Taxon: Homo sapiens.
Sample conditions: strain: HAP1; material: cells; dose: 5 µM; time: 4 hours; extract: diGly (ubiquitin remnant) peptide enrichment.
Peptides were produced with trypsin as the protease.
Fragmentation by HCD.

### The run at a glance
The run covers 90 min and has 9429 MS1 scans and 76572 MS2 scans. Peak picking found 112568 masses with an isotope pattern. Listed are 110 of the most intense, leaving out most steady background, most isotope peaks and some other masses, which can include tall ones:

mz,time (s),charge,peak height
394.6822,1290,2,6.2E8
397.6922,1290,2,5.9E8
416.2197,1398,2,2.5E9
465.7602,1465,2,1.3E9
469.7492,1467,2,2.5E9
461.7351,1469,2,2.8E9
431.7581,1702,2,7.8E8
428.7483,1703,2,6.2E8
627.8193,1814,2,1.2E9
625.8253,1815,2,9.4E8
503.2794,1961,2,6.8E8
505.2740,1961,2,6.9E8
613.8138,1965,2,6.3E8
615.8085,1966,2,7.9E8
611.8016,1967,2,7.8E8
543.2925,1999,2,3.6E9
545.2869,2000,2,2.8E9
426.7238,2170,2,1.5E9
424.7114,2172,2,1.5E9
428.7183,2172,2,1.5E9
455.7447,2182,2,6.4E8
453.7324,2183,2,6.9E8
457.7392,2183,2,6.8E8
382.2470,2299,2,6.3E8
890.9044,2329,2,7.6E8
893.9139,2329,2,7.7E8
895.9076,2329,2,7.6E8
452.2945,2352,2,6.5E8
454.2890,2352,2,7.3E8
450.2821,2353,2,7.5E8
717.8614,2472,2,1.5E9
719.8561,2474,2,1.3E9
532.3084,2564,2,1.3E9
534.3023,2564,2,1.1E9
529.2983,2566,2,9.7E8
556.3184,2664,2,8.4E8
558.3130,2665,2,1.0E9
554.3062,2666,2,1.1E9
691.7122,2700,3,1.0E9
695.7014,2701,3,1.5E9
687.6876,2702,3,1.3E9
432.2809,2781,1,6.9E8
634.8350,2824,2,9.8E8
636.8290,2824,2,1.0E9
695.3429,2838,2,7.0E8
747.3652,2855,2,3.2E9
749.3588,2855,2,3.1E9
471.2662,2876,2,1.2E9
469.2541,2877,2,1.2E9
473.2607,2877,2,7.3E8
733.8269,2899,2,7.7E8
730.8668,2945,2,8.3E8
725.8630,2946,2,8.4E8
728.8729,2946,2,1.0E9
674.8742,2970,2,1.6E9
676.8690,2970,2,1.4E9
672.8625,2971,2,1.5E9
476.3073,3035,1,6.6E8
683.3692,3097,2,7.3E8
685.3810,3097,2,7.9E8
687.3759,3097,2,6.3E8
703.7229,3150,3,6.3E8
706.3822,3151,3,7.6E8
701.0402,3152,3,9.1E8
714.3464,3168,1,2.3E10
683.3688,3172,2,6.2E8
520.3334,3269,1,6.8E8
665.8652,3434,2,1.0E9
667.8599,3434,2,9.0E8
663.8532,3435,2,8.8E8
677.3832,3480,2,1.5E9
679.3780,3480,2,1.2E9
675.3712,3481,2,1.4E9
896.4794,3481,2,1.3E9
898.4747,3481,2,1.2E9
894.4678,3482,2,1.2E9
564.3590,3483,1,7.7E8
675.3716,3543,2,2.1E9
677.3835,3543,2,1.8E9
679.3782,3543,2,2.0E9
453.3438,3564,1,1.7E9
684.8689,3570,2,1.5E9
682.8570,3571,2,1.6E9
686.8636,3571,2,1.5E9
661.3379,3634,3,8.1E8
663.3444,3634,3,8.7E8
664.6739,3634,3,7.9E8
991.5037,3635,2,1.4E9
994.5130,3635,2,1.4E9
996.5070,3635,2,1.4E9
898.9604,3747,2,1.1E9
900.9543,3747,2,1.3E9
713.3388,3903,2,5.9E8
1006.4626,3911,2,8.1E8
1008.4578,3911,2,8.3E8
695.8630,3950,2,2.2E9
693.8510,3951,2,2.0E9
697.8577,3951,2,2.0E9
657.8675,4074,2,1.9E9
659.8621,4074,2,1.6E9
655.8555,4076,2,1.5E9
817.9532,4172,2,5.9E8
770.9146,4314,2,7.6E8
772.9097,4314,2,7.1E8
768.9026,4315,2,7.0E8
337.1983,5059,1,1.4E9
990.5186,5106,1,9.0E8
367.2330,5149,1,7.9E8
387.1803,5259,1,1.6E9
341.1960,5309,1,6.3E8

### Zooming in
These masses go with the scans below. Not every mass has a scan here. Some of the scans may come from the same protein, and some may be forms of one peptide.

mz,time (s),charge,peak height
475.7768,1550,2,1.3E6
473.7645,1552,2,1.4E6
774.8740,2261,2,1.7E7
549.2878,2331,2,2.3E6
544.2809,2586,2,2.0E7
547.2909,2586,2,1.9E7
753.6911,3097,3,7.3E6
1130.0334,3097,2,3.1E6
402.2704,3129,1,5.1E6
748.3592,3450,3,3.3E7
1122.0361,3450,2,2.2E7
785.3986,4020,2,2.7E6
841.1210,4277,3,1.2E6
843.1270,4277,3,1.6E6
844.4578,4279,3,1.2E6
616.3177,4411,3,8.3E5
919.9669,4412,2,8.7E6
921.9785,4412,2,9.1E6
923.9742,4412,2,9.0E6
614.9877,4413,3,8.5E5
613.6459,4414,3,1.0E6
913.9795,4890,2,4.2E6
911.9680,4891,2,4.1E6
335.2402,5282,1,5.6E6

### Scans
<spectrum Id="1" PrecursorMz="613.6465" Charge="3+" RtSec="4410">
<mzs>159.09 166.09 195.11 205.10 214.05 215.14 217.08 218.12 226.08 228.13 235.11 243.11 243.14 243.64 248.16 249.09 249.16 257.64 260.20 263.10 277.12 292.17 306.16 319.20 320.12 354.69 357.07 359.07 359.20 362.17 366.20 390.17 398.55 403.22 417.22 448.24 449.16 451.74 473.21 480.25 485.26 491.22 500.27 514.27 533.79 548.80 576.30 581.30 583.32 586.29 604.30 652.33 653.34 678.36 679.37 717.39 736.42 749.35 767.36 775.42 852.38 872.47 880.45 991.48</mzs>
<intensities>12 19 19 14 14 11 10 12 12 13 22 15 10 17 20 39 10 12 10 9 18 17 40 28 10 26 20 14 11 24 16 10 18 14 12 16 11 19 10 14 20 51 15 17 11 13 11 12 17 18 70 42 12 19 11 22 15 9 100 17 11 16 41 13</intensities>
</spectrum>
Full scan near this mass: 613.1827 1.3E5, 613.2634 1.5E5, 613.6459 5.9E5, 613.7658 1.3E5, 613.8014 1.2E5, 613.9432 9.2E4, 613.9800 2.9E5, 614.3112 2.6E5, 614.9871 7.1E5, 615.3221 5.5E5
Peptide call: TM(ox)LELLNQLDGFEATK
Assignment confidence: 99%
From: 26S proteasome regulatory subunit 8 (PSMC5, P62195)
Fragment matches: 248.16 y2, 319.20 y3, 448.24 y4, 652.33 y6, 767.36 y7, 880.45 y8, 249.09 b2, 362.17 b3, 491.22 b4, 604.30 b5, 717.39 b6, 749.35 y7-H2O, 991.48 y9-NH3, 473.21 b4-H2O, 586.29 b5-H2O, 205.10 int(GF), 215.14 int(LE-CO), 228.13 int(LN), 243.11 int(NQ), 243.14 int(LE), 277.12 int(FE), 320.12 int(DGF), 390.17 int(M(ox)LE)

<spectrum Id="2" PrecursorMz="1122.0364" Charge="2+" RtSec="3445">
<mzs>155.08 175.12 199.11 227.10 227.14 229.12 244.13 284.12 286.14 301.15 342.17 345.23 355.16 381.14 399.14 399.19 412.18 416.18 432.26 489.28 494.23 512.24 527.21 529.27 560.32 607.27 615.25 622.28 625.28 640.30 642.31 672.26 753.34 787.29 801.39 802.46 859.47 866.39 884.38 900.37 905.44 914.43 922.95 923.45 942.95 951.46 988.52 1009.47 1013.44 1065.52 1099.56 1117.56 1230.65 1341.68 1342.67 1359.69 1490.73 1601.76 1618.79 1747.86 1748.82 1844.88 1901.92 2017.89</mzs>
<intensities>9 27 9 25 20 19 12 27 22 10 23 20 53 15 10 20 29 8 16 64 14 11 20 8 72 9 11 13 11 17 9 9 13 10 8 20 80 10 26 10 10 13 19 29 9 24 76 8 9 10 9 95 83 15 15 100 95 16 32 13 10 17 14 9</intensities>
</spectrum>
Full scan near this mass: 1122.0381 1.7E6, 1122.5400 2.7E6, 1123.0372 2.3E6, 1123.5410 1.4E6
Peptide call: (ac)-ALDGPEQMELEEGK(gg)AGSGLR
Assignment confidence: 99%
From: 26S proteasome regulatory subunit 8 (PSMC5, P62195)
Fragment matches: 175.12 y1, 345.23 y3, 432.26 y4, 489.28 y5, 560.32 y6, 802.46 y7, 859.47 y8, 988.52 y9, 1117.56 y10, 1230.65 y11, 1359.69 y12, 1490.73 y13, 1618.79 y14, 1844.88 y16, 922.95 y16^2, 1901.92 y17, 951.46 y17^2, 1065.52 y19^2, 227.14 b2, 342.17 b3, 399.19 b4, 625.28 b6, 753.34 b7, 884.38 b8, 1099.56 y10-H2O, 1341.68 y12-H2O, 1342.67 y12-NH3, 1601.76 y14-NH3, 801.39 y14-NH3^2, 914.43 y16-NH3^2, 942.95 y17-NH3^2, 607.27 b6-H2O, 155.08 int(GP), 199.11 int(PE-CO), 227.10 int(PE), 229.12 int(LD), 284.12 int(GPE), 286.14 int(LDG), 355.16 int(PEQ), 412.18 int(GPEQ), 615.25 int(PEQME), 923.45 y16^2 13C

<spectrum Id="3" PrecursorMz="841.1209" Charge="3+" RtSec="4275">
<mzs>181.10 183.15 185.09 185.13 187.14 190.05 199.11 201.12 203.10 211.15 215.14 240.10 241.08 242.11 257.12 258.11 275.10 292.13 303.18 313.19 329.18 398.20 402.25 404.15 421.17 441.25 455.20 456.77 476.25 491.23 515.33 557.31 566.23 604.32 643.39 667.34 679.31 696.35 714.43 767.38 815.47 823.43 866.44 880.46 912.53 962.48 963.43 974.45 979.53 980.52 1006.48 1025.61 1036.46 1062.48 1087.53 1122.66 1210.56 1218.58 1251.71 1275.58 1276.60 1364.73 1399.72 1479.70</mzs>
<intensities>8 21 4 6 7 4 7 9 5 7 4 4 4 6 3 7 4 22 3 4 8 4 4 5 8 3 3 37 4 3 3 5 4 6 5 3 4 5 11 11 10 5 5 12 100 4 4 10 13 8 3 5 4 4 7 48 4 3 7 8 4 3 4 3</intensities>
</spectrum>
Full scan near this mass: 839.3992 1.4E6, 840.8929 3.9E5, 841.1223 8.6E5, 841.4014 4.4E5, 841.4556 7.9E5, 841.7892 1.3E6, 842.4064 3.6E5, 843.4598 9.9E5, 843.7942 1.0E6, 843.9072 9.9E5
Peptide call: LAQQYYLVYQEPIPTAQLVQR
Assignment confidence: 99%
From: Proteasome subunit alpha type-2 (PSMA2, P25787)
Fragment matches: 303.18 y2, 402.25 y3, 515.33 y4, 643.39 y5, 714.43 y6, 815.47 y7, 912.53 y8, 456.77 y8^2, 1025.61 y9, 1122.66 y10, 1251.71 y11, 185.13 b2, 313.19 b3, 441.25 b4, 604.32 b5, 767.38 b6, 880.46 b7, 979.53 b8, 181.10 int(PT-H2O), 183.15 int(PI-CO), 199.11 int(PT), 211.15 int(PI), 240.10 int(QE-H2O), 257.12 int(QQ), 258.11 int(QE), 292.13 int(QY), 398.20 int(PTAQ), 421.17 int(YQE), 455.20 int(QYY)

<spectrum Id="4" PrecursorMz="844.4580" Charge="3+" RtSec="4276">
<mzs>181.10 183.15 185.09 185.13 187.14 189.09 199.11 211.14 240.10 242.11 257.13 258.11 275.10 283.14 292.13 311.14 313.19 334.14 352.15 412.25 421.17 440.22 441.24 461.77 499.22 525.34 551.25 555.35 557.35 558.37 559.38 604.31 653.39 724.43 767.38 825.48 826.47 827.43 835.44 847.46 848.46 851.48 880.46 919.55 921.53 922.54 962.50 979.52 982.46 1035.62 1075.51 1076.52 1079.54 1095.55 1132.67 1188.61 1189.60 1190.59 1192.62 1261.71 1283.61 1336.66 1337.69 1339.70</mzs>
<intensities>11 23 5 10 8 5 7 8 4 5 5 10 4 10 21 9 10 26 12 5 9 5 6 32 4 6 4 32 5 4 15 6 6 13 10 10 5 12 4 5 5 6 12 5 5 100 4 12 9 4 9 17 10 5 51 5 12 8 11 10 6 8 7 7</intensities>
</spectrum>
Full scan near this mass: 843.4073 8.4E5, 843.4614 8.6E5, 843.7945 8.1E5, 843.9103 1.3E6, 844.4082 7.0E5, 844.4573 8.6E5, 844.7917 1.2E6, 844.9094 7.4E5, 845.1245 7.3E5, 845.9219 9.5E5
Compared with scan 3, this peptide measures about 10.01 Da heavier. Shared peaks include that scan's b2, b3, b5, b6, b7 and b8. Shifted by that mass: that scan's y3 to 412.25, y4 to 525.34, y5 to 653.39, y6 to 724.43, y7 to 825.48.
Peptide call: LAQQYYLVYQEPIPTAQLVQR(+10)
Assignment confidence: 99%
From: Proteasome subunit alpha type-2 (PSMA2, P25787)
Fragment matches: 412.25 y3, 525.34 y4, 653.39 y5, 724.43 y6, 825.48 y7, 922.54 y8, 461.77 y8^2, 1035.62 y9, 1132.67 y10, 1261.71 y11, 185.13 b2, 313.19 b3, 604.31 b5, 767.38 b6, 880.46 b7, 979.52 b8, 962.50 b8-NH3, 181.10 int(PT-H2O), 183.15 int(PI-CO), 199.11 int(PT), 211.14 int(PI), 240.10 int(QE-H2O), 257.13 int(QQ), 258.11 int(QE), 292.13 int(QY), 421.17 int(YQE), 440.22 int(YYL)

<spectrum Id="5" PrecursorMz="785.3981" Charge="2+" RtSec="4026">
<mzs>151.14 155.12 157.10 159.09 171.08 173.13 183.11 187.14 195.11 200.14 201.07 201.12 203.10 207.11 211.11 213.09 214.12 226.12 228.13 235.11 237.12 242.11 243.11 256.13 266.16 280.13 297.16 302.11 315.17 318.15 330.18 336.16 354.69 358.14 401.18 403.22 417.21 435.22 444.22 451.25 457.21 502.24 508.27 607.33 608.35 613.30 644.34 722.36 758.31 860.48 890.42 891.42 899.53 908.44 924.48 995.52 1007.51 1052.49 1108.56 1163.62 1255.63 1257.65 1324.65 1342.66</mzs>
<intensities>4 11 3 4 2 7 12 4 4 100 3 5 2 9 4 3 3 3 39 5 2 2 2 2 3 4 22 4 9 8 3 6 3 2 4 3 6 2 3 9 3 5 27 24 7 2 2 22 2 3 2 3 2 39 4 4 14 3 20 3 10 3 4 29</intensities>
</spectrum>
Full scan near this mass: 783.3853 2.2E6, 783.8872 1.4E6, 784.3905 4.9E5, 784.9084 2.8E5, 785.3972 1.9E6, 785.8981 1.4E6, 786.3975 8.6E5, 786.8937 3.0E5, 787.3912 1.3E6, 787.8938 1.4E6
Peptide call: NISFTVWDVGGQDK(+4)
Assignment confidence: 99%
From: ADP-ribosylation factor 1 (ARF1, P84077) (or a close relative)
Fragment matches: 151.14 y1, 266.16 y2, 451.25 y4, 508.27 y5, 607.33 y6, 722.36 y7, 908.44 y8, 1007.51 y9, 1108.56 y10, 1255.63 y11, 1342.66 y12, 228.13 b2, 315.17 b3, 891.42 y8-NH3, 1324.65 y12-H2O, 211.11 b2-NH3, 297.16 b3-H2O, 444.22 b4-H2O, 644.34 b6-H2O, 200.14 a2, 157.10 int(VG), 173.13 int(IS-CO), 183.11 int(IS-H2O), 201.12 int(IS), 207.11 int(SF-CO), 214.12 int(VGG), 235.11 int(SF), 243.11 int(GGQ), 302.11 int(WD), 318.15 int(SFT-H2O), 336.16 int(SFT), 358.14 int(GGQD), 401.18 int(VWD), 435.22 int(SFTV), 159.09 immonium W

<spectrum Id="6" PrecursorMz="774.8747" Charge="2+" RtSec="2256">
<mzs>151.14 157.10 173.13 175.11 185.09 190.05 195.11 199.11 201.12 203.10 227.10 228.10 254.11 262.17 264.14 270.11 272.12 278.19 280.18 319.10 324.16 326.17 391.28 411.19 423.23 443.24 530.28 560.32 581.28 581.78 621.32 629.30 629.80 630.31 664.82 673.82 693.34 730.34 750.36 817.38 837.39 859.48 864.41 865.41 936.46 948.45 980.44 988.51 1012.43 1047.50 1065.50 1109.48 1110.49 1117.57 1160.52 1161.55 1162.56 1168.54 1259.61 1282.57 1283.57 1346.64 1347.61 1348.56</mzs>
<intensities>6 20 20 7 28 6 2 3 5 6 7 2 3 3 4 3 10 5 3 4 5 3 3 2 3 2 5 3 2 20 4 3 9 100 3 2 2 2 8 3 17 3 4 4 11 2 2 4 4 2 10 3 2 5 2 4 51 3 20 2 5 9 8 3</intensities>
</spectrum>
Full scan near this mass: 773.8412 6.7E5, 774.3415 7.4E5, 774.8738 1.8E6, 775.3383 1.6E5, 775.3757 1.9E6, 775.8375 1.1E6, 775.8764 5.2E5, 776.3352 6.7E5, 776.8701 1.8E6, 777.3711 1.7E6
Against scan 2, this peptide measures about 694.32 Da lighter. Shared peaks include scan 2's y6, y8, y9 and y10. Moved by the same mass: that scan's b8 to 190.05 (b1 here).
Peptide call: (ac)-M(ox)ELEEGK(gg)AGSGLR
Assignment confidence: 90%
From: 26S proteasome regulatory subunit 8 (PSMC5, P62195)
Fragment matches: 560.32 y6, 859.48 y8, 988.51 y9, 1117.57 y10, 190.05 b1, 319.10 b2

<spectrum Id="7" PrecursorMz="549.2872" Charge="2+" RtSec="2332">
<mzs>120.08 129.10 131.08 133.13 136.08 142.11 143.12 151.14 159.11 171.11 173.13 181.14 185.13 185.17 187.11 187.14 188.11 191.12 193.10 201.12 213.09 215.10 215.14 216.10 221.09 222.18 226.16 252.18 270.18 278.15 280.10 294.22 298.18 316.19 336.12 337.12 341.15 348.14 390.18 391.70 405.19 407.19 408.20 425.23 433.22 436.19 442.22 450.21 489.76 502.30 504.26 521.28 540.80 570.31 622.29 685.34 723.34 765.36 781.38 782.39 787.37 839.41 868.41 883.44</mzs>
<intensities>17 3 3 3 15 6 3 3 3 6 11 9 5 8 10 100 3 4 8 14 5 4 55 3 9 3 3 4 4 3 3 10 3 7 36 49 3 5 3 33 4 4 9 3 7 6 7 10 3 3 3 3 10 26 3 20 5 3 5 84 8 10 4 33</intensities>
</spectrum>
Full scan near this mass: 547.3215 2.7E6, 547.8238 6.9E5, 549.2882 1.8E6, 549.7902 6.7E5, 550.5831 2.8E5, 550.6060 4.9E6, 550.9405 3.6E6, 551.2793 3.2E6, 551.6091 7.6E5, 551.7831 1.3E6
Peptide call: TLTPDQWAR(+10)
Assignment confidence: 98%
From: BolA-like protein 2 (BOLA2, Q9H3K6)
Fragment matches: 185.13 y1, 570.31 y4, 685.34 y5, 782.39 y6, 391.70 y6^2, 883.44 y7, 442.22 y7^2, 215.14 b2, 316.19 b3, 425.23 y3-NH3, 765.36 y6-NH3, 433.22 y7-H2O^2, 489.76 y8-H2O^2, 298.18 b3-H2O, 187.14 a2

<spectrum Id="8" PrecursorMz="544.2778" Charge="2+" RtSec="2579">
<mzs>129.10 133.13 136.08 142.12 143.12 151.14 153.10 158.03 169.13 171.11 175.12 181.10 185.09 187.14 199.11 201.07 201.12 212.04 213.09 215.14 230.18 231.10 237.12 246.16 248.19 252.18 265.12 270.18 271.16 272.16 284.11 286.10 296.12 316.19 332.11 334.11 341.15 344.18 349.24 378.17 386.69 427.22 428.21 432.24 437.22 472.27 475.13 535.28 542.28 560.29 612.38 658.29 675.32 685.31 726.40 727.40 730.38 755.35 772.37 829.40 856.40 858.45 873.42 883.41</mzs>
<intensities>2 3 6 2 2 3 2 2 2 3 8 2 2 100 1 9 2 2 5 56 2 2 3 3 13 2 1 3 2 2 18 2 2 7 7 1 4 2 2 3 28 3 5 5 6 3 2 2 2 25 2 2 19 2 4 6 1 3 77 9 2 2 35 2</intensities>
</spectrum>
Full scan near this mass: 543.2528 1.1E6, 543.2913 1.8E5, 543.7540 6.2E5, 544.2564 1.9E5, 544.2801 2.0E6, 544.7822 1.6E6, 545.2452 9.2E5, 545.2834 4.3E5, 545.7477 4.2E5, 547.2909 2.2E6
Relative to scan 7, this peptide measures about 10.02 Da lighter. The peaks in common include scan 7's b2 and b3. Shifted by that mass, divided by the ion's charge: that scan's y4 to 560.29, y5 to 675.32, y6 to 772.37, y6^2 to 386.69, y7 to 873.42.
Peptide call: TLTPDQWAR
Assignment confidence: 99%
From: BolA-like protein 2 (BOLA2, Q9H3K6)
Fragment matches: 175.12 y1, 246.16 y2, 432.24 y3, 560.29 y4, 675.32 y5, 772.37 y6, 386.69 y6^2, 873.42 y7, 437.22 y7^2, 215.14 b2, 316.19 b3, 542.28 y4-H2O, 755.35 y6-NH3, 378.17 y6-NH3^2, 856.40 y7-NH3, 428.21 y7-H2O^2, 187.14 a2, 535.28 precursor-H2O^2, 171.11 int(TP-CO), 181.10 int(TP-H2O), 185.09 int(PD-CO), 199.11 int(TP), 213.09 int(PD), 341.15 int(PDQ), 427.22 int(LTPD)

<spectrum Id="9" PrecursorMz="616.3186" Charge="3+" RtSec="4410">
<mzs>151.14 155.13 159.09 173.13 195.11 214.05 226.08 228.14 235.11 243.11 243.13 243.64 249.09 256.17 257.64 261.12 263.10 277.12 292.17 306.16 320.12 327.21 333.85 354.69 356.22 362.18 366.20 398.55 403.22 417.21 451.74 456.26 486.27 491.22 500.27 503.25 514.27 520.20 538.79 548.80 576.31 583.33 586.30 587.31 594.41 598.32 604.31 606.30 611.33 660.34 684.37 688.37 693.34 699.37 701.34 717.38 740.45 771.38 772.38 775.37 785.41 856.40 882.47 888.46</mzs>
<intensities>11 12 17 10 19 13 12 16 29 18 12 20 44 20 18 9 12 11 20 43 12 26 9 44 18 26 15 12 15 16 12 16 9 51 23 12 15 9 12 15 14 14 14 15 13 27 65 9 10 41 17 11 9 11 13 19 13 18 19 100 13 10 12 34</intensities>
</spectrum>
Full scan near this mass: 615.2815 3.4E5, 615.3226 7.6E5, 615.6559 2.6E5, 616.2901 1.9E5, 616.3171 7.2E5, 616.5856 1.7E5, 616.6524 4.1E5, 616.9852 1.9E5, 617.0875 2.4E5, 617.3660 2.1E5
Against scan 1, the neutral mass is about 8.02 Da heavier. Shared peaks include that scan's b2, b3, b4, b5 and b6. Moved by the same mass: that scan's y2 to 256.17, y3 to 327.21, y4 to 456.26, y6 to 660.34, y7 to 775.37.
Peptide call: TM(ox)LELLNQLDGFEATK(+8)
Assignment confidence: 99%
From: 26S proteasome regulatory subunit 8 (PSMC5, P62195)
Fragment matches: 155.13 y1, 256.17 y2, 327.21 y3, 456.26 y4, 660.34 y6, 775.37 y7, 888.46 y8, 249.09 b2, 362.18 b3, 491.22 b4, 604.31 b5, 717.38 b6, 586.30 b5-H2O, 699.37 b6-H2O, 576.31 a5, 320.12 int(DGF), 356.22 int(LEL), 503.25 int(M(ox)LEL)

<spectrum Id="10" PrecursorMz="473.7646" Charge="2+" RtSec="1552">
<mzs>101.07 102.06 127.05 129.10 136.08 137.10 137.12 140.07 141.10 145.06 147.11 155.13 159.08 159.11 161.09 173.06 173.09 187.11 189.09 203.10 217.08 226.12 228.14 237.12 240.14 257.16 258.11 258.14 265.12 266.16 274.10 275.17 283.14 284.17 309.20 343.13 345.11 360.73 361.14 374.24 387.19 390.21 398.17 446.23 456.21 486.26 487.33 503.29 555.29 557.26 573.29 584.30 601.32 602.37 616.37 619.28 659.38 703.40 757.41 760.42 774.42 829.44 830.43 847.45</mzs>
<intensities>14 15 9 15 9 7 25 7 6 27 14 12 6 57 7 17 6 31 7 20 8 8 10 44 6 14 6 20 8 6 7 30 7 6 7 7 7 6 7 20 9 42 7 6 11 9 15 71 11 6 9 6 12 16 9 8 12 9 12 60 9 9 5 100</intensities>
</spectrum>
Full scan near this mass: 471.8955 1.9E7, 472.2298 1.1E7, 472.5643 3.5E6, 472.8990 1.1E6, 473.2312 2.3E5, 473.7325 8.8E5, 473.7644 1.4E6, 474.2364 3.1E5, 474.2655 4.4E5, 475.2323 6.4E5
Peptide call: VSGSELVQK
Assignment confidence: 99%
From: 26S proteasome regulatory subunit 8 (PSMC5, P62195)
Fragment matches: 147.11 y1, 275.17 y2, 374.24 y3, 616.37 y5, 703.40 y6, 760.42 y7, 847.45 y8, 187.11 b2, 573.29 b6, 129.10 y1-H2O, 257.16 y2-H2O, 258.14 y2-NH3, 829.44 y8-H2O, 830.43 y8-NH3, 226.12 b3-H2O, 159.11 a2, 127.05 int(SG-H2O), 145.06 int(SG), 189.09 int(SE-CO), 217.08 int(SE), 228.14 int(VQ), 274.10 int(GSE), 361.14 int(SGSE), 387.19 int(GSEL), 101.07 immonium Q, 102.06 immonium E

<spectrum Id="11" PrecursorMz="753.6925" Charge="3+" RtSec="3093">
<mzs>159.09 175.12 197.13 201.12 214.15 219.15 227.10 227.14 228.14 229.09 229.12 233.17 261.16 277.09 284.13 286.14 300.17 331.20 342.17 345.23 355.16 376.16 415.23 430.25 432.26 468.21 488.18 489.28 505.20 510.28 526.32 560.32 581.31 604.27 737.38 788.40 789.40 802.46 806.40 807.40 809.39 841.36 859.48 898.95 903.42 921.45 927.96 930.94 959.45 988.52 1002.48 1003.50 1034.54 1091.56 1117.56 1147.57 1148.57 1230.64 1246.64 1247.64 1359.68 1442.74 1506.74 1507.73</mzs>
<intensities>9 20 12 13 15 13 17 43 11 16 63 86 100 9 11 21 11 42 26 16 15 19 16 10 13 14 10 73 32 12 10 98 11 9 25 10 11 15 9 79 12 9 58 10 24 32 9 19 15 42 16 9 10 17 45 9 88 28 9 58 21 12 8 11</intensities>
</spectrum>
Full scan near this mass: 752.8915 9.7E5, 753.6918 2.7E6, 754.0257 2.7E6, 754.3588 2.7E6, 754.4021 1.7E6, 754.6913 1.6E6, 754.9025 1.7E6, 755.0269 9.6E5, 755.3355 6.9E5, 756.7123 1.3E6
Against scan 2, this peptide measures about 16.00 Da heavier. Recurring here: that scan's y5, y6, y7, y8, y9, y10, y11 and y12. Shifted by that mass, divided by the ion's charge: that scan's y13 to 1506.74, y16^2 to 930.94, y17^2 to 959.45.
Peptide call: (ac)-ALDGPEQM(ox)ELEEGK(gg)AGSGLR
Assignment confidence: 99%
From: 26S proteasome regulatory subunit 8 (PSMC5, P62195)
Fragment matches: 175.12 y1, 345.23 y3, 432.26 y4, 489.28 y5, 560.32 y6, 802.46 y7, 859.48 y8, 430.25 y8^2, 988.52 y9, 1117.56 y10, 1230.64 y11, 1359.68 y12, 1506.74 y13, 930.94 y16^2, 959.45 y17^2, 227.14 b2, 342.17 b3, 415.23 y4-NH3, 1442.74 y13-CH4SO, 809.39 y14-NH3^2, 898.95 y16-CH4SO^2, 841.36 b14-H2O^2, 284.13 int(GPE), 286.14 int(LDG), 355.16 int(PEQ)

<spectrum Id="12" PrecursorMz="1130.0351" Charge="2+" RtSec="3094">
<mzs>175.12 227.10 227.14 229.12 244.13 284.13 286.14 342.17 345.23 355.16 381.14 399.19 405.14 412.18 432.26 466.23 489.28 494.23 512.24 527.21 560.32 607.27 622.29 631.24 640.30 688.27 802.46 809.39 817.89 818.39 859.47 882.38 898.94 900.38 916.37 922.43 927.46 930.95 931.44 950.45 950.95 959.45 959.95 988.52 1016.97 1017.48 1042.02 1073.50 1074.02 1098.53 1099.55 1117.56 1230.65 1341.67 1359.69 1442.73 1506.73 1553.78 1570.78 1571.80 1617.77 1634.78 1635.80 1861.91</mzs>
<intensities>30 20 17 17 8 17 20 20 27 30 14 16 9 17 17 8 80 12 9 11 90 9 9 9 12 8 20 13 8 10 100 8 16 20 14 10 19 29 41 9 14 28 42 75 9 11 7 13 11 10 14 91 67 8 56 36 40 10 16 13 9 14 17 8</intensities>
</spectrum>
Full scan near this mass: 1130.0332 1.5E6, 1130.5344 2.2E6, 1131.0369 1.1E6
Same neutral mass as scan 11, at another charge and at about the same time. The peaks in common include that scan's y8, y9, y10, y11, y12, y13, y16^2 and y17^2.
Peptide call: (ac)-ALDGPEQM(ox)ELEEGK(gg)AGSGLR
Assignment confidence: 99%
From: 26S proteasome regulatory subunit 8 (PSMC5, P62195)
Fragment matches: 175.12 y1, 345.23 y3, 432.26 y4, 489.28 y5, 560.32 y6, 802.46 y7, 859.47 y8, 988.52 y9, 1117.56 y10, 1230.65 y11, 1359.69 y12, 1506.73 y13, 1634.78 y14, 817.89 y14^2, 930.95 y16^2, 959.45 y17^2, 1016.97 y18^2, 1073.50 y19^2, 227.14 b2, 342.17 b3, 399.19 b4, 900.38 b8, 1099.55 y10-H2O, 1341.67 y12-H2O, 1442.73 y13-CH4SO, 1570.78 y14-CH4SO, 1617.77 y14-NH3, 809.39 y14-NH3^2, 898.94 y16-CH4SO^2, 922.43 y16-NH3^2, 927.46 y17-CH4SO^2, 950.45 y17-H2O^2, 950.95 y17-NH3^2, 607.27 b6-H2O, 227.10 int(PE), 229.12 int(LD), 284.13 int(GPE), 286.14 int(LDG), 355.16 int(PEQ), 405.14 int(EQM(ox)), 412.18 int(GPEQ), 631.24 int(PEQM(ox)E), 818.39 y14^2 13C, 931.44 y16^2 13C, 959.95 y17^2 13C

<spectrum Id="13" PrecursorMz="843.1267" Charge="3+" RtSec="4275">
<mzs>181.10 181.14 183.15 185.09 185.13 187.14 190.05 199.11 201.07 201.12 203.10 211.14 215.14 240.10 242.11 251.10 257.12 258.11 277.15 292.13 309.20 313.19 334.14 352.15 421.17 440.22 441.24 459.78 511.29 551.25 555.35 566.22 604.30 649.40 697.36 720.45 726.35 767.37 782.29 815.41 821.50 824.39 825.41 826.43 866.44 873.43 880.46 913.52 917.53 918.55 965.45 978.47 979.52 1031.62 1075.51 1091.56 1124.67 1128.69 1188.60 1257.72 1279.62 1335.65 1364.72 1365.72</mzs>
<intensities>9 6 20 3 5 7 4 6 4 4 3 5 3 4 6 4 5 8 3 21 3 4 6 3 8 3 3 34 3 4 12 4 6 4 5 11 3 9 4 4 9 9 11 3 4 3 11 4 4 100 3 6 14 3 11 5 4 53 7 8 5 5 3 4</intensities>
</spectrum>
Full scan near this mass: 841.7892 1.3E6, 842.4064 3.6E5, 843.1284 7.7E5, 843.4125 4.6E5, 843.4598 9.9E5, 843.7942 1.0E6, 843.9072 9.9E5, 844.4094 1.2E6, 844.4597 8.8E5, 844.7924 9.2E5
Compared with scan 3, this peptide measures about 6.02 Da heavier. The peaks in common include that scan's b2, b3, b4, b5, b6, b7 and b8. Moved by the same mass: scan 3's y2 to 309.20, y5 to 649.40, y6 to 720.45, y7 to 821.50, y8 to 918.55.
Peptide call: LAQQYYLVYQEPIPTAQLVQR(+6)
Assignment confidence: 99%
From: Proteasome subunit alpha type-2 (PSMA2, P25787)
Fragment matches: 181.14 y1, 309.20 y2, 649.40 y5, 720.45 y6, 821.50 y7, 918.55 y8, 459.78 y8^2, 1031.62 y9, 1128.69 y10, 1257.72 y11, 185.13 b2, 313.19 b3, 441.24 b4, 604.30 b5, 767.37 b6, 880.46 b7, 979.52 b8, 181.10 int(PT-H2O), 183.15 int(PI-CO), 199.11 int(PT), 211.14 int(PI), 240.10 int(QE-H2O), 257.12 int(QQ), 258.11 int(QE), 277.15 int(YL), 292.13 int(QY), 421.17 int(YQE), 440.22 int(YYL), 511.29 int(PTAQL)

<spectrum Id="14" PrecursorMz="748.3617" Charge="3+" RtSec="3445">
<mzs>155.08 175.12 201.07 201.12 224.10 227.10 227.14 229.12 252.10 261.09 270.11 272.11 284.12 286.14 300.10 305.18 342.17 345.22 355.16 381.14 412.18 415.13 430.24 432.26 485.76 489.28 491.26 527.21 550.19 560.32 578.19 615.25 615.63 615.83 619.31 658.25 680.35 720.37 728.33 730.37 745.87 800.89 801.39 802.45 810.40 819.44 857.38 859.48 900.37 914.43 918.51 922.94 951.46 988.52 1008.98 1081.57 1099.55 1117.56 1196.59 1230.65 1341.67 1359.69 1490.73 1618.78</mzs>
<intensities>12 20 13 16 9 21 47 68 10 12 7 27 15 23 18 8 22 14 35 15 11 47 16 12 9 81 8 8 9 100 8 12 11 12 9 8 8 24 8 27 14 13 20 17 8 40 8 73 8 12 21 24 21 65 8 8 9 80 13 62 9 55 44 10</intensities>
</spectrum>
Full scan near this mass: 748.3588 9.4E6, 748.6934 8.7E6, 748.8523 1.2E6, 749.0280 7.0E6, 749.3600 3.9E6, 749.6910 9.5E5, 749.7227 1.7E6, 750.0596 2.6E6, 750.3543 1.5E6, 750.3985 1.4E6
Same neutral mass as scan 2, at another charge and at about the same time. The peaks in common include that scan's y9, y10, y11, y12, y13, y14, y16^2 and y17^2.
Peptide call: (ac)-ALDGPEQMELEEGK(gg)AGSGLR
Assignment confidence: 99%
From: 26S proteasome regulatory subunit 8 (PSMC5, P62195)
Fragment matches: 175.12 y1, 345.22 y3, 432.26 y4, 489.28 y5, 560.32 y6, 802.45 y7, 859.48 y8, 430.24 y8^2, 988.52 y9, 1117.56 y10, 1230.65 y11, 615.83 y11^2, 1359.69 y12, 680.35 y12^2, 1490.73 y13, 745.87 y13^2, 1618.78 y14, 922.94 y16^2, 951.46 y17^2, 1008.98 y18^2, 227.14 b2, 342.17 b3, 485.76 y9-H2O^2, 1099.55 y10-H2O, 1341.67 y12-H2O, 800.89 y14-H2O^2, 801.39 y14-NH3^2, 914.43 y16-NH3^2, 155.08 int(GP), 201.12 int(LD-CO), 227.10 int(PE), 229.12 int(LD), 261.09 int(ME), 270.11 int(DGP), 284.12 int(GPE), 286.14 int(LDG), 355.16 int(PEQ), 412.18 int(GPEQ), 615.25 int(PEQME), 728.33 int(PEQMEL)

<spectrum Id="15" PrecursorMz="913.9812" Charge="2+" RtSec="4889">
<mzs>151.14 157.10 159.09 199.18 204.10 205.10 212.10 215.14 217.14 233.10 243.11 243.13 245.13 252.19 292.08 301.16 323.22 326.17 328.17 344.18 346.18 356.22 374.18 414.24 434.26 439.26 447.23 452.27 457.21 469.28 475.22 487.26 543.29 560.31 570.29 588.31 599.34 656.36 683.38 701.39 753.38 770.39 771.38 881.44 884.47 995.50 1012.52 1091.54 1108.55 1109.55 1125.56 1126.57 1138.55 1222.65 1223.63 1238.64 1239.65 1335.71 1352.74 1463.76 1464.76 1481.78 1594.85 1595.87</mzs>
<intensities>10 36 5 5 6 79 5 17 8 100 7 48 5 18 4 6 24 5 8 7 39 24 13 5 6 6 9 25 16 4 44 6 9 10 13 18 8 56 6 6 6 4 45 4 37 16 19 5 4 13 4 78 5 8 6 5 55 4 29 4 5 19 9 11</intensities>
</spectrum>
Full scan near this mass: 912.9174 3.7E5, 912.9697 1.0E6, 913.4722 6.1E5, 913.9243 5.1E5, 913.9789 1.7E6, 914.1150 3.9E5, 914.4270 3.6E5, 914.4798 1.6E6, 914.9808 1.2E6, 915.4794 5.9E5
Peptide call: TMLELLNQLDGFEATK(+4)
Assignment confidence: 99%
From: 26S proteasome regulatory subunit 8 (PSMC5, P62195)
Fragment matches: 151.14 y1, 252.19 y2, 323.22 y3, 452.27 y4, 599.34 y5, 656.36 y6, 771.38 y7, 884.47 y8, 1012.52 y9, 1126.57 y10, 1239.65 y11, 1352.74 y12, 1481.78 y13, 233.10 b2, 346.18 b3, 475.22 b4, 588.31 b5, 701.39 b6, 434.26 y4-H2O, 753.38 y7-H2O, 995.50 y9-NH3, 1108.55 y10-H2O, 1335.71 y12-NH3, 1463.76 y13-H2O, 1464.76 y13-NH3, 328.17 b3-H2O, 570.29 b5-H2O, 683.38 b6-H2O, 205.10 a2, 447.23 a4, 560.31 a5, 215.14 int(LE-CO), 217.14 int(ML-CO), 243.11 int(NQ), 243.13 int(LE), 245.13 int(ML), 374.18 int(MLE), 487.26 int(MLEL)

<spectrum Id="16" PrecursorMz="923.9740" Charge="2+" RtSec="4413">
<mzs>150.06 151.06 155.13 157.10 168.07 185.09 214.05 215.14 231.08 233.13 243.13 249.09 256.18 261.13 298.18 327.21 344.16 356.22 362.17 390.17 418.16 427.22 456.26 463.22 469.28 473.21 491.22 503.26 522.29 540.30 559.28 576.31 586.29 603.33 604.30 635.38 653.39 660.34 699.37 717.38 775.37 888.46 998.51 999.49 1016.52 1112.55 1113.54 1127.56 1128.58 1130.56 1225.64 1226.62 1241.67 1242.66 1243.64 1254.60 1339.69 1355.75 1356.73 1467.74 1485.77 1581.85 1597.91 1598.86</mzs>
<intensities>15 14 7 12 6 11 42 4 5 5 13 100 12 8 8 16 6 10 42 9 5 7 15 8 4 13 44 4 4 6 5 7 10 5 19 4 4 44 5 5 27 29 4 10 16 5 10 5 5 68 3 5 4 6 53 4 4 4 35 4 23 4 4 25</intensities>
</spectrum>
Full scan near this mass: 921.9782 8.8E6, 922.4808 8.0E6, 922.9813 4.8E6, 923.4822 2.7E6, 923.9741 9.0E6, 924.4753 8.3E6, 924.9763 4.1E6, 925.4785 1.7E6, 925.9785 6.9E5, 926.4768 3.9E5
The same neutral mass as scan 9, in a different charge state and at about the same time. Shared peaks include that scan's b6, y1, y2, y3, y4, y6, y7 and y8.
Peptide call: TM(ox)LELLNQLDGFEATK(+8)
Assignment confidence: 99%
From: 26S proteasome regulatory subunit 8 (PSMC5, P62195)
Fragment matches: 155.13 y1, 256.18 y2, 327.21 y3, 456.26 y4, 660.34 y6, 775.37 y7, 888.46 y8, 1016.52 y9, 1130.56 y10, 1243.64 y11, 1356.73 y12, 1485.77 y13, 1598.86 y14, 249.09 b2, 362.17 b3, 491.22 b4, 604.30 b5, 717.38 b6, 998.51 y9-H2O, 999.49 y9-NH3, 1112.55 y10-H2O, 1113.54 y10-NH3, 1225.64 y11-H2O, 1339.69 y12-NH3, 185.09 b2-CH4SO, 231.08 b2-H2O, 298.18 b3-CH4SO, 344.16 b3-H2O, 427.22 b4-CH4SO, 473.21 b4-H2O, 540.30 b5-CH4SO, 586.29 b5-H2O, 653.39 b6-CH4SO, 699.37 b6-H2O, 463.22 a4, 576.31 a5, 215.14 int(LE-CO), 233.13 int(M(ox)L-CO), 243.13 int(LE), 261.13 int(M(ox)L), 390.17 int(M(ox)LE), 503.26 int(M(ox)LEL)

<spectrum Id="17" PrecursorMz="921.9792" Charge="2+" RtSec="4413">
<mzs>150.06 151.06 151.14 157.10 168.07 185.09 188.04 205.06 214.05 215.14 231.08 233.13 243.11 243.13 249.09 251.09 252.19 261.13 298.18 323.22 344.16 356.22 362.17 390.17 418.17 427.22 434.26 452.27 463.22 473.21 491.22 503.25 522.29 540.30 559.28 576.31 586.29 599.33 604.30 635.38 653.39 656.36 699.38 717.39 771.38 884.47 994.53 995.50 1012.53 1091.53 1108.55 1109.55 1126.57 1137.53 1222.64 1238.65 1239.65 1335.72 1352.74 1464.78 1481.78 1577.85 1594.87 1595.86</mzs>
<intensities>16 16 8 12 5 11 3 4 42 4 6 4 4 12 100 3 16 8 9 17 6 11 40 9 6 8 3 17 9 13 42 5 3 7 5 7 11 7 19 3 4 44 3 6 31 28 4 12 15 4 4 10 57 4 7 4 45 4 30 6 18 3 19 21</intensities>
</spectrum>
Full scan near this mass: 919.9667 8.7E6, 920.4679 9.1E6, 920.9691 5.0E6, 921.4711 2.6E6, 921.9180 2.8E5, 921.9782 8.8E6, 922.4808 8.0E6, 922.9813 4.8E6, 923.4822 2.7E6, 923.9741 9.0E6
Relative to scan 1, the neutral mass is about 4.03 Da heavier. The peaks in common include that scan's b2, b3, b4, b5 and b6. Shifted by that mass: scan 1's y2 to 252.19, y3 to 323.22, y4 to 452.27, y6 to 656.36, y7 to 771.38.
Peptide call: TM(ox)LELLNQLDGFEATK(+4)
Assignment confidence: 99%
From: 26S proteasome regulatory subunit 8 (PSMC5, P62195)
Fragment matches: 151.14 y1, 252.19 y2, 323.22 y3, 452.27 y4, 599.33 y5, 656.36 y6, 771.38 y7, 884.47 y8, 1012.53 y9, 1126.57 y10, 1239.65 y11, 1352.74 y12, 1481.78 y13, 1594.87 y14, 249.09 b2, 362.17 b3, 491.22 b4, 604.30 b5, 717.39 b6, 434.26 y4-H2O, 995.50 y9-NH3, 1109.55 y10-NH3, 1222.64 y11-NH3, 1335.72 y12-NH3, 1577.85 y14-NH3, 185.09 b2-CH4SO, 231.08 b2-H2O, 298.18 b3-CH4SO, 344.16 b3-H2O, 427.22 b4-CH4SO, 473.21 b4-H2O, 540.30 b5-CH4SO, 586.29 b5-H2O, 699.38 b6-H2O, 463.22 a4, 576.31 a5, 215.14 int(LE-CO), 233.13 int(M(ox)L-CO), 243.11 int(NQ), 243.13 int(LE), 261.13 int(M(ox)L), 390.17 int(M(ox)LE), 503.25 int(M(ox)LEL), 1595.86 y14 13C

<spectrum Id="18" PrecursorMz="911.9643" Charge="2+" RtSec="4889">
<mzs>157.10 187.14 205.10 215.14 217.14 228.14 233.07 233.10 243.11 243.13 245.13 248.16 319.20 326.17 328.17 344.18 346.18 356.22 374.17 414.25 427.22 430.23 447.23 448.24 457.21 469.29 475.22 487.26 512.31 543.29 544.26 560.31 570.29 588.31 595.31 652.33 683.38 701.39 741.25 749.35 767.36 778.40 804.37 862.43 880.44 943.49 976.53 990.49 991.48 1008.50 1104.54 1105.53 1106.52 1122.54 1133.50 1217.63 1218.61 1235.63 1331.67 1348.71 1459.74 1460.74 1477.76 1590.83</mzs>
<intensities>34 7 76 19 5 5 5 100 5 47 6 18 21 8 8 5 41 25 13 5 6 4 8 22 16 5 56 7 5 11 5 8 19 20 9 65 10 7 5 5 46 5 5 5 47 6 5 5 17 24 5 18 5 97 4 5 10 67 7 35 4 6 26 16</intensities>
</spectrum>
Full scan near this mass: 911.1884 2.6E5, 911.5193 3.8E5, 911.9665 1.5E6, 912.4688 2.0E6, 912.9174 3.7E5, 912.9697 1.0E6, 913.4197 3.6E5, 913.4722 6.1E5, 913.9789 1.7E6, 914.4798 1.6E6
Compared with scan 15, this peptide measures about 4.03 Da lighter. The peaks in common include that scan's b2, b3, b4, b5 and b6. Moved by the same mass: scan 15's y3 to 319.20, y4 to 448.24, y5 to 595.31, y6 to 652.33, y7 to 767.36.
Peptide call: TMLELLNQLDGFEATK
Assignment confidence: 99%
From: 26S proteasome regulatory subunit 8 (PSMC5, P62195)
Fragment matches: 248.16 y2, 319.20 y3, 448.24 y4, 595.31 y5, 652.33 y6, 767.36 y7, 880.44 y8, 1008.50 y9, 1122.54 y10, 1235.63 y11, 1348.71 y12, 1477.76 y13, 1590.83 y14, 233.10 b2, 346.18 b3, 475.22 b4, 588.31 b5, 701.39 b6, 943.49 b8, 430.23 y4-H2O, 749.35 y7-H2O, 862.43 y8-H2O, 990.49 y9-H2O, 991.48 y9-NH3, 1104.54 y10-H2O, 1217.63 y11-H2O, 1218.61 y11-NH3, 1331.67 y12-NH3, 1459.74 y13-H2O, 328.17 b3-H2O, 457.21 b4-H2O, 570.29 b5-H2O, 683.38 b6-H2O, 205.10 a2, 447.23 a4, 560.31 a5, 215.14 int(LE-CO), 217.14 int(ML-CO), 228.14 int(LN), 243.11 int(NQ), 243.13 int(LE), 245.13 int(ML), 374.17 int(MLE), 487.26 int(MLEL), 1460.74 y13-H2O 13C

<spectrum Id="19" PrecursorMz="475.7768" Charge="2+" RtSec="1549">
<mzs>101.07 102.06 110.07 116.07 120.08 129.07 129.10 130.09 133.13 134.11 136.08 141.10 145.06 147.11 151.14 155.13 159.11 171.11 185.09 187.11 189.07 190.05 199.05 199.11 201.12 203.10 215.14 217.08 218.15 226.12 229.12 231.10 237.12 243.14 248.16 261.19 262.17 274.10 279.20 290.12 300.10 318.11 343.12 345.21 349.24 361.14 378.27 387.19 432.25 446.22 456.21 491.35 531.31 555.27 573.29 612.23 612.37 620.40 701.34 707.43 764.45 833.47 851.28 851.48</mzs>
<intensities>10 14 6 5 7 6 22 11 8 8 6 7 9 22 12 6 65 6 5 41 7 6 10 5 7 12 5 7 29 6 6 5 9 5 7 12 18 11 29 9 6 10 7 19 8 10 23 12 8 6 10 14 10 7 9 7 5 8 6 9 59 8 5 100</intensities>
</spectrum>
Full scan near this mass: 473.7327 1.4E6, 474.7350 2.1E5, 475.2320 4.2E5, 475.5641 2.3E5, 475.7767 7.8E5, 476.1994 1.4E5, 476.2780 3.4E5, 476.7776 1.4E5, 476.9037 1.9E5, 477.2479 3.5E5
Against scan 10, this peptide measures about 4.02 Da heavier. Recurring here: that scan's b2 and b6. Moved by the same mass: scan 10's y1 to 151.14, y2 to 279.20, y3 to 378.27, y5 to 620.40, y6 to 707.43.
Peptide call: VSGSELVQK(+4)
Assignment confidence: 99%
From: 26S proteasome regulatory subunit 8 (PSMC5, P62195)
Fragment matches: 151.14 y1, 279.20 y2, 378.27 y3, 491.35 y4, 620.40 y5, 707.43 y6, 764.45 y7, 851.48 y8, 187.11 b2, 573.29 b6, 133.13 y1-H2O, 134.11 y1-NH3, 261.19 y2-H2O, 262.17 y2-NH3, 345.21 y6-H2O^2, 833.47 y8-H2O, 226.12 b3-H2O, 159.11 a2, 145.06 int(SG), 215.14 int(EL-CO), 217.08 int(SE), 243.14 int(EL), 274.10 int(GSE), 361.14 int(SGSE), 387.19 int(GSEL), 101.07 immonium Q, 102.06 immonium E

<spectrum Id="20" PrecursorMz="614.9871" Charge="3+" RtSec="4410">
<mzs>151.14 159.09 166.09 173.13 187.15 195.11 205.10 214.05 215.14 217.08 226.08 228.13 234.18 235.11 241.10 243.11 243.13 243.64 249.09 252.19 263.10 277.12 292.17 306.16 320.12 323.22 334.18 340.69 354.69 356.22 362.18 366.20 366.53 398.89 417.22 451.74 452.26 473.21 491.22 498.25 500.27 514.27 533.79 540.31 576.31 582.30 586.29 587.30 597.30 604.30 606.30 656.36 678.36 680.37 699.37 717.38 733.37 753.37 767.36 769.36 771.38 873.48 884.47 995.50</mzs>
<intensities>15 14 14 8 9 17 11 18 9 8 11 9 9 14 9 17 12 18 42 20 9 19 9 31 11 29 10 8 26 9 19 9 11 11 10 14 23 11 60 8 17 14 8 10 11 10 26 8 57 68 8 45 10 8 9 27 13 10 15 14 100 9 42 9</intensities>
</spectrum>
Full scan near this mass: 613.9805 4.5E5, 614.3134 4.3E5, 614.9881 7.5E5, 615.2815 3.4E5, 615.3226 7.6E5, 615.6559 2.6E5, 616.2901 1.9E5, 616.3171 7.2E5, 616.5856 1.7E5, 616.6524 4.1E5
The same neutral mass as scan 17, at another charge and at about the same time. Recurring here: that scan's b5, b6, y1, y2, y3, y6, y7 and y8.
Peptide call: TM(ox)LELLNQLDGFEATK(+4)
Assignment confidence: 99%
From: 26S proteasome regulatory subunit 8 (PSMC5, P62195)
Fragment matches: 151.14 y1, 252.19 y2, 323.22 y3, 656.36 y6, 771.38 y7, 884.47 y8, 249.09 b2, 362.18 b3, 491.22 b4, 604.30 b5, 717.38 b6, 234.18 y2-H2O, 753.37 y7-H2O, 995.50 y9-NH3, 498.25 y9-NH3^2, 473.21 b4-H2O, 540.31 b5-CH4SO, 586.29 b5-H2O, 699.37 b6-H2O, 334.18 a3, 576.31 a5, 205.10 int(GF), 215.14 int(LE-CO), 228.13 int(LN), 243.11 int(NQ), 243.13 int(LE), 277.12 int(FE), 320.12 int(DGF), 356.22 int(LEL)

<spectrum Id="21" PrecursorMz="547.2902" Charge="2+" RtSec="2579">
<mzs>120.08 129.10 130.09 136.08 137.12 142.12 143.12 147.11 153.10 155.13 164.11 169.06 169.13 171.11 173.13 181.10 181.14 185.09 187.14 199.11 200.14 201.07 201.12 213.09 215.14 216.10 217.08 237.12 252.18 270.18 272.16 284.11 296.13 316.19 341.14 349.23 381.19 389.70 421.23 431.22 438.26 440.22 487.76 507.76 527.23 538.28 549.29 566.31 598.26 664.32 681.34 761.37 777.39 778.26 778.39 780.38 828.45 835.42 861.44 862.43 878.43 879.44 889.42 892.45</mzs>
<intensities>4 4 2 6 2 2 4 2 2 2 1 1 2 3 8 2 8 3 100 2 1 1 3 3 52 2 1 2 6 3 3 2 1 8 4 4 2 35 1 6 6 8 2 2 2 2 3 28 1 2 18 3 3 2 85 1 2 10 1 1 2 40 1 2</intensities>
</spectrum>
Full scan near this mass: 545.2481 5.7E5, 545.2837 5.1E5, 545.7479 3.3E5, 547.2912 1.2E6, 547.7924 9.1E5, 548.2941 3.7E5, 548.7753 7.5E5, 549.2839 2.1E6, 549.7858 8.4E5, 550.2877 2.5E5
Against scan 8, the neutral mass is about 6.02 Da heavier. Shared peaks include scan 8's b2 and b3. Moved by the same mass: scan 8's y1 to 181.14, y2 to 252.18, y3 to 438.26, y4 to 566.31, y5 to 681.34.
Peptide call: TLTPDQWAR(+6)
Assignment confidence: 99%
From: BolA-like protein 2 (BOLA2, Q9H3K6)
Fragment matches: 181.14 y1, 252.18 y2, 438.26 y3, 566.31 y4, 681.34 y5, 778.39 y6, 389.70 y6^2, 879.44 y7, 440.22 y7^2, 215.14 b2, 316.19 b3, 164.11 y1-NH3, 421.23 y3-NH3, 549.29 y4-NH3, 761.37 y6-NH3, 381.19 y6-NH3^2, 861.44 y7-H2O, 431.22 y7-H2O^2, 487.76 y8-H2O^2, 187.14 a2, 538.28 precursor-H2O^2, 171.11 int(TP-CO), 181.10 int(TP-H2O), 185.09 int(PD-CO), 199.11 int(TP), 213.09 int(PD), 341.14 int(PDQ), 527.23 int(PDQW)

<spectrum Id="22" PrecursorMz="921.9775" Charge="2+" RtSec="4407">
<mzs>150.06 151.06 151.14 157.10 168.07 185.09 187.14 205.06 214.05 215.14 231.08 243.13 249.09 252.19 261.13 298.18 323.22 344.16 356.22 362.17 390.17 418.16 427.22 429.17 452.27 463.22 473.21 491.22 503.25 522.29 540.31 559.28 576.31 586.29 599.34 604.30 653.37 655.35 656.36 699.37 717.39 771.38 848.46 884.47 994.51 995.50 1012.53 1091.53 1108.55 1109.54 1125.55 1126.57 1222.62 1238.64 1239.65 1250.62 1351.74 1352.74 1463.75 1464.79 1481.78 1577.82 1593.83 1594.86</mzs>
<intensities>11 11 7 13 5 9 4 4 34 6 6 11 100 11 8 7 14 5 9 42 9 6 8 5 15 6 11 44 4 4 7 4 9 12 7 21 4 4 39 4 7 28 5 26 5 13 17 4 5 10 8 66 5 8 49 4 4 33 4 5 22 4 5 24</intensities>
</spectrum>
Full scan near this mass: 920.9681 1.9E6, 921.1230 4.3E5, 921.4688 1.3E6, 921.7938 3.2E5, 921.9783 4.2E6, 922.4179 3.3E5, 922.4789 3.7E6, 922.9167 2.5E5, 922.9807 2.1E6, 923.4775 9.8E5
The same neutral mass as scan 20, at another charge and at about the same time. Shared peaks include scan 20's b5, b6, y1, y2, y3, y6, y7 and y8.
Peptide call: TM(ox)LELLNQLDGFEATK(+4)
Assignment confidence: 99%
From: 26S proteasome regulatory subunit 8 (PSMC5, P62195)
Fragment matches: 151.14 y1, 252.19 y2, 323.22 y3, 452.27 y4, 599.34 y5, 656.36 y6, 771.38 y7, 884.47 y8, 1012.53 y9, 1126.57 y10, 1239.65 y11, 1352.74 y12, 1481.78 y13, 1594.86 y14, 249.09 b2, 362.17 b3, 491.22 b4, 604.30 b5, 717.39 b6, 994.51 y9-H2O, 995.50 y9-NH3, 1108.55 y10-H2O, 1109.54 y10-NH3, 1222.62 y11-NH3, 185.09 b2-CH4SO, 231.08 b2-H2O, 298.18 b3-CH4SO, 344.16 b3-H2O, 427.22 b4-CH4SO, 473.21 b4-H2O, 540.31 b5-CH4SO, 586.29 b5-H2O, 699.37 b6-H2O, 463.22 a4, 576.31 a5, 215.14 int(LE-CO), 243.13 int(LE), 261.13 int(M(ox)L), 390.17 int(M(ox)LE), 503.25 int(M(ox)LEL)

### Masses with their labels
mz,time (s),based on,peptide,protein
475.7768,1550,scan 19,VSGSELVQK(+4),PSMC5
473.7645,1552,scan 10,VSGSELVQK,PSMC5
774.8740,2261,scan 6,(ac)-M(ox)ELEEGK(gg)AGSGLR,PSMC5
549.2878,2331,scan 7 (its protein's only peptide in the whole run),TLTPDQWAR(+10),BOLA2 (rests on one peptide)
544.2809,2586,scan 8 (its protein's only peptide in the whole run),TLTPDQWAR,BOLA2 (rests on one peptide)
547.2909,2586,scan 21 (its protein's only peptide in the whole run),TLTPDQWAR(+6),BOLA2 (rests on one peptide)
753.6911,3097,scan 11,(ac)-ALDGPEQM(ox)ELEEGK(gg)AGSGLR,PSMC5
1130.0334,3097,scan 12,(ac)-ALDGPEQM(ox)ELEEGK(gg)AGSGLR,PSMC5
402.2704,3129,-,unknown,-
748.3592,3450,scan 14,(ac)-ALDGPEQMELEEGK(gg)AGSGLR,PSMC5
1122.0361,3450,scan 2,(ac)-ALDGPEQMELEEGK(gg)AGSGLR,PSMC5
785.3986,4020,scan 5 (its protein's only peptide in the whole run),NISFTVWDVGGQDK(+4),ARF1 (or a close relative) (rests on one peptide)
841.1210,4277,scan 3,LAQQYYLVYQEPIPTAQLVQR,PSMA2
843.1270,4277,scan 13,LAQQYYLVYQEPIPTAQLVQR(+6),PSMA2
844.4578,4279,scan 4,LAQQYYLVYQEPIPTAQLVQR(+10),PSMA2
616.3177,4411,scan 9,TM(ox)LELLNQLDGFEATK(+8),PSMC5
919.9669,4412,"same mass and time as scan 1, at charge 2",TM(ox)LELLNQLDGFEATK,PSMC5
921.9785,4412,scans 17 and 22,TM(ox)LELLNQLDGFEATK(+4),PSMC5
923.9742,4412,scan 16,TM(ox)LELLNQLDGFEATK(+8),PSMC5
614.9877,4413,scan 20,TM(ox)LELLNQLDGFEATK(+4),PSMC5
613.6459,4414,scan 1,TM(ox)LELLNQLDGFEATK,PSMC5
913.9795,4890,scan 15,TMLELLNQLDGFEATK(+4),PSMC5
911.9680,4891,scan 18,TMLELLNQLDGFEATK,PSMC5
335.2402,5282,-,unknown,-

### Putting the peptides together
- Scans 1, 2, 6, 9, 10, 11, 12, 14, 15, 16, 17, 18, 19, 20 and 22: 4 peptides of 26S proteasome regulatory subunit 8 (PSMC5, P62195). These scans cover residues 2-21, 214-222 and 272-287 of its 406 residues.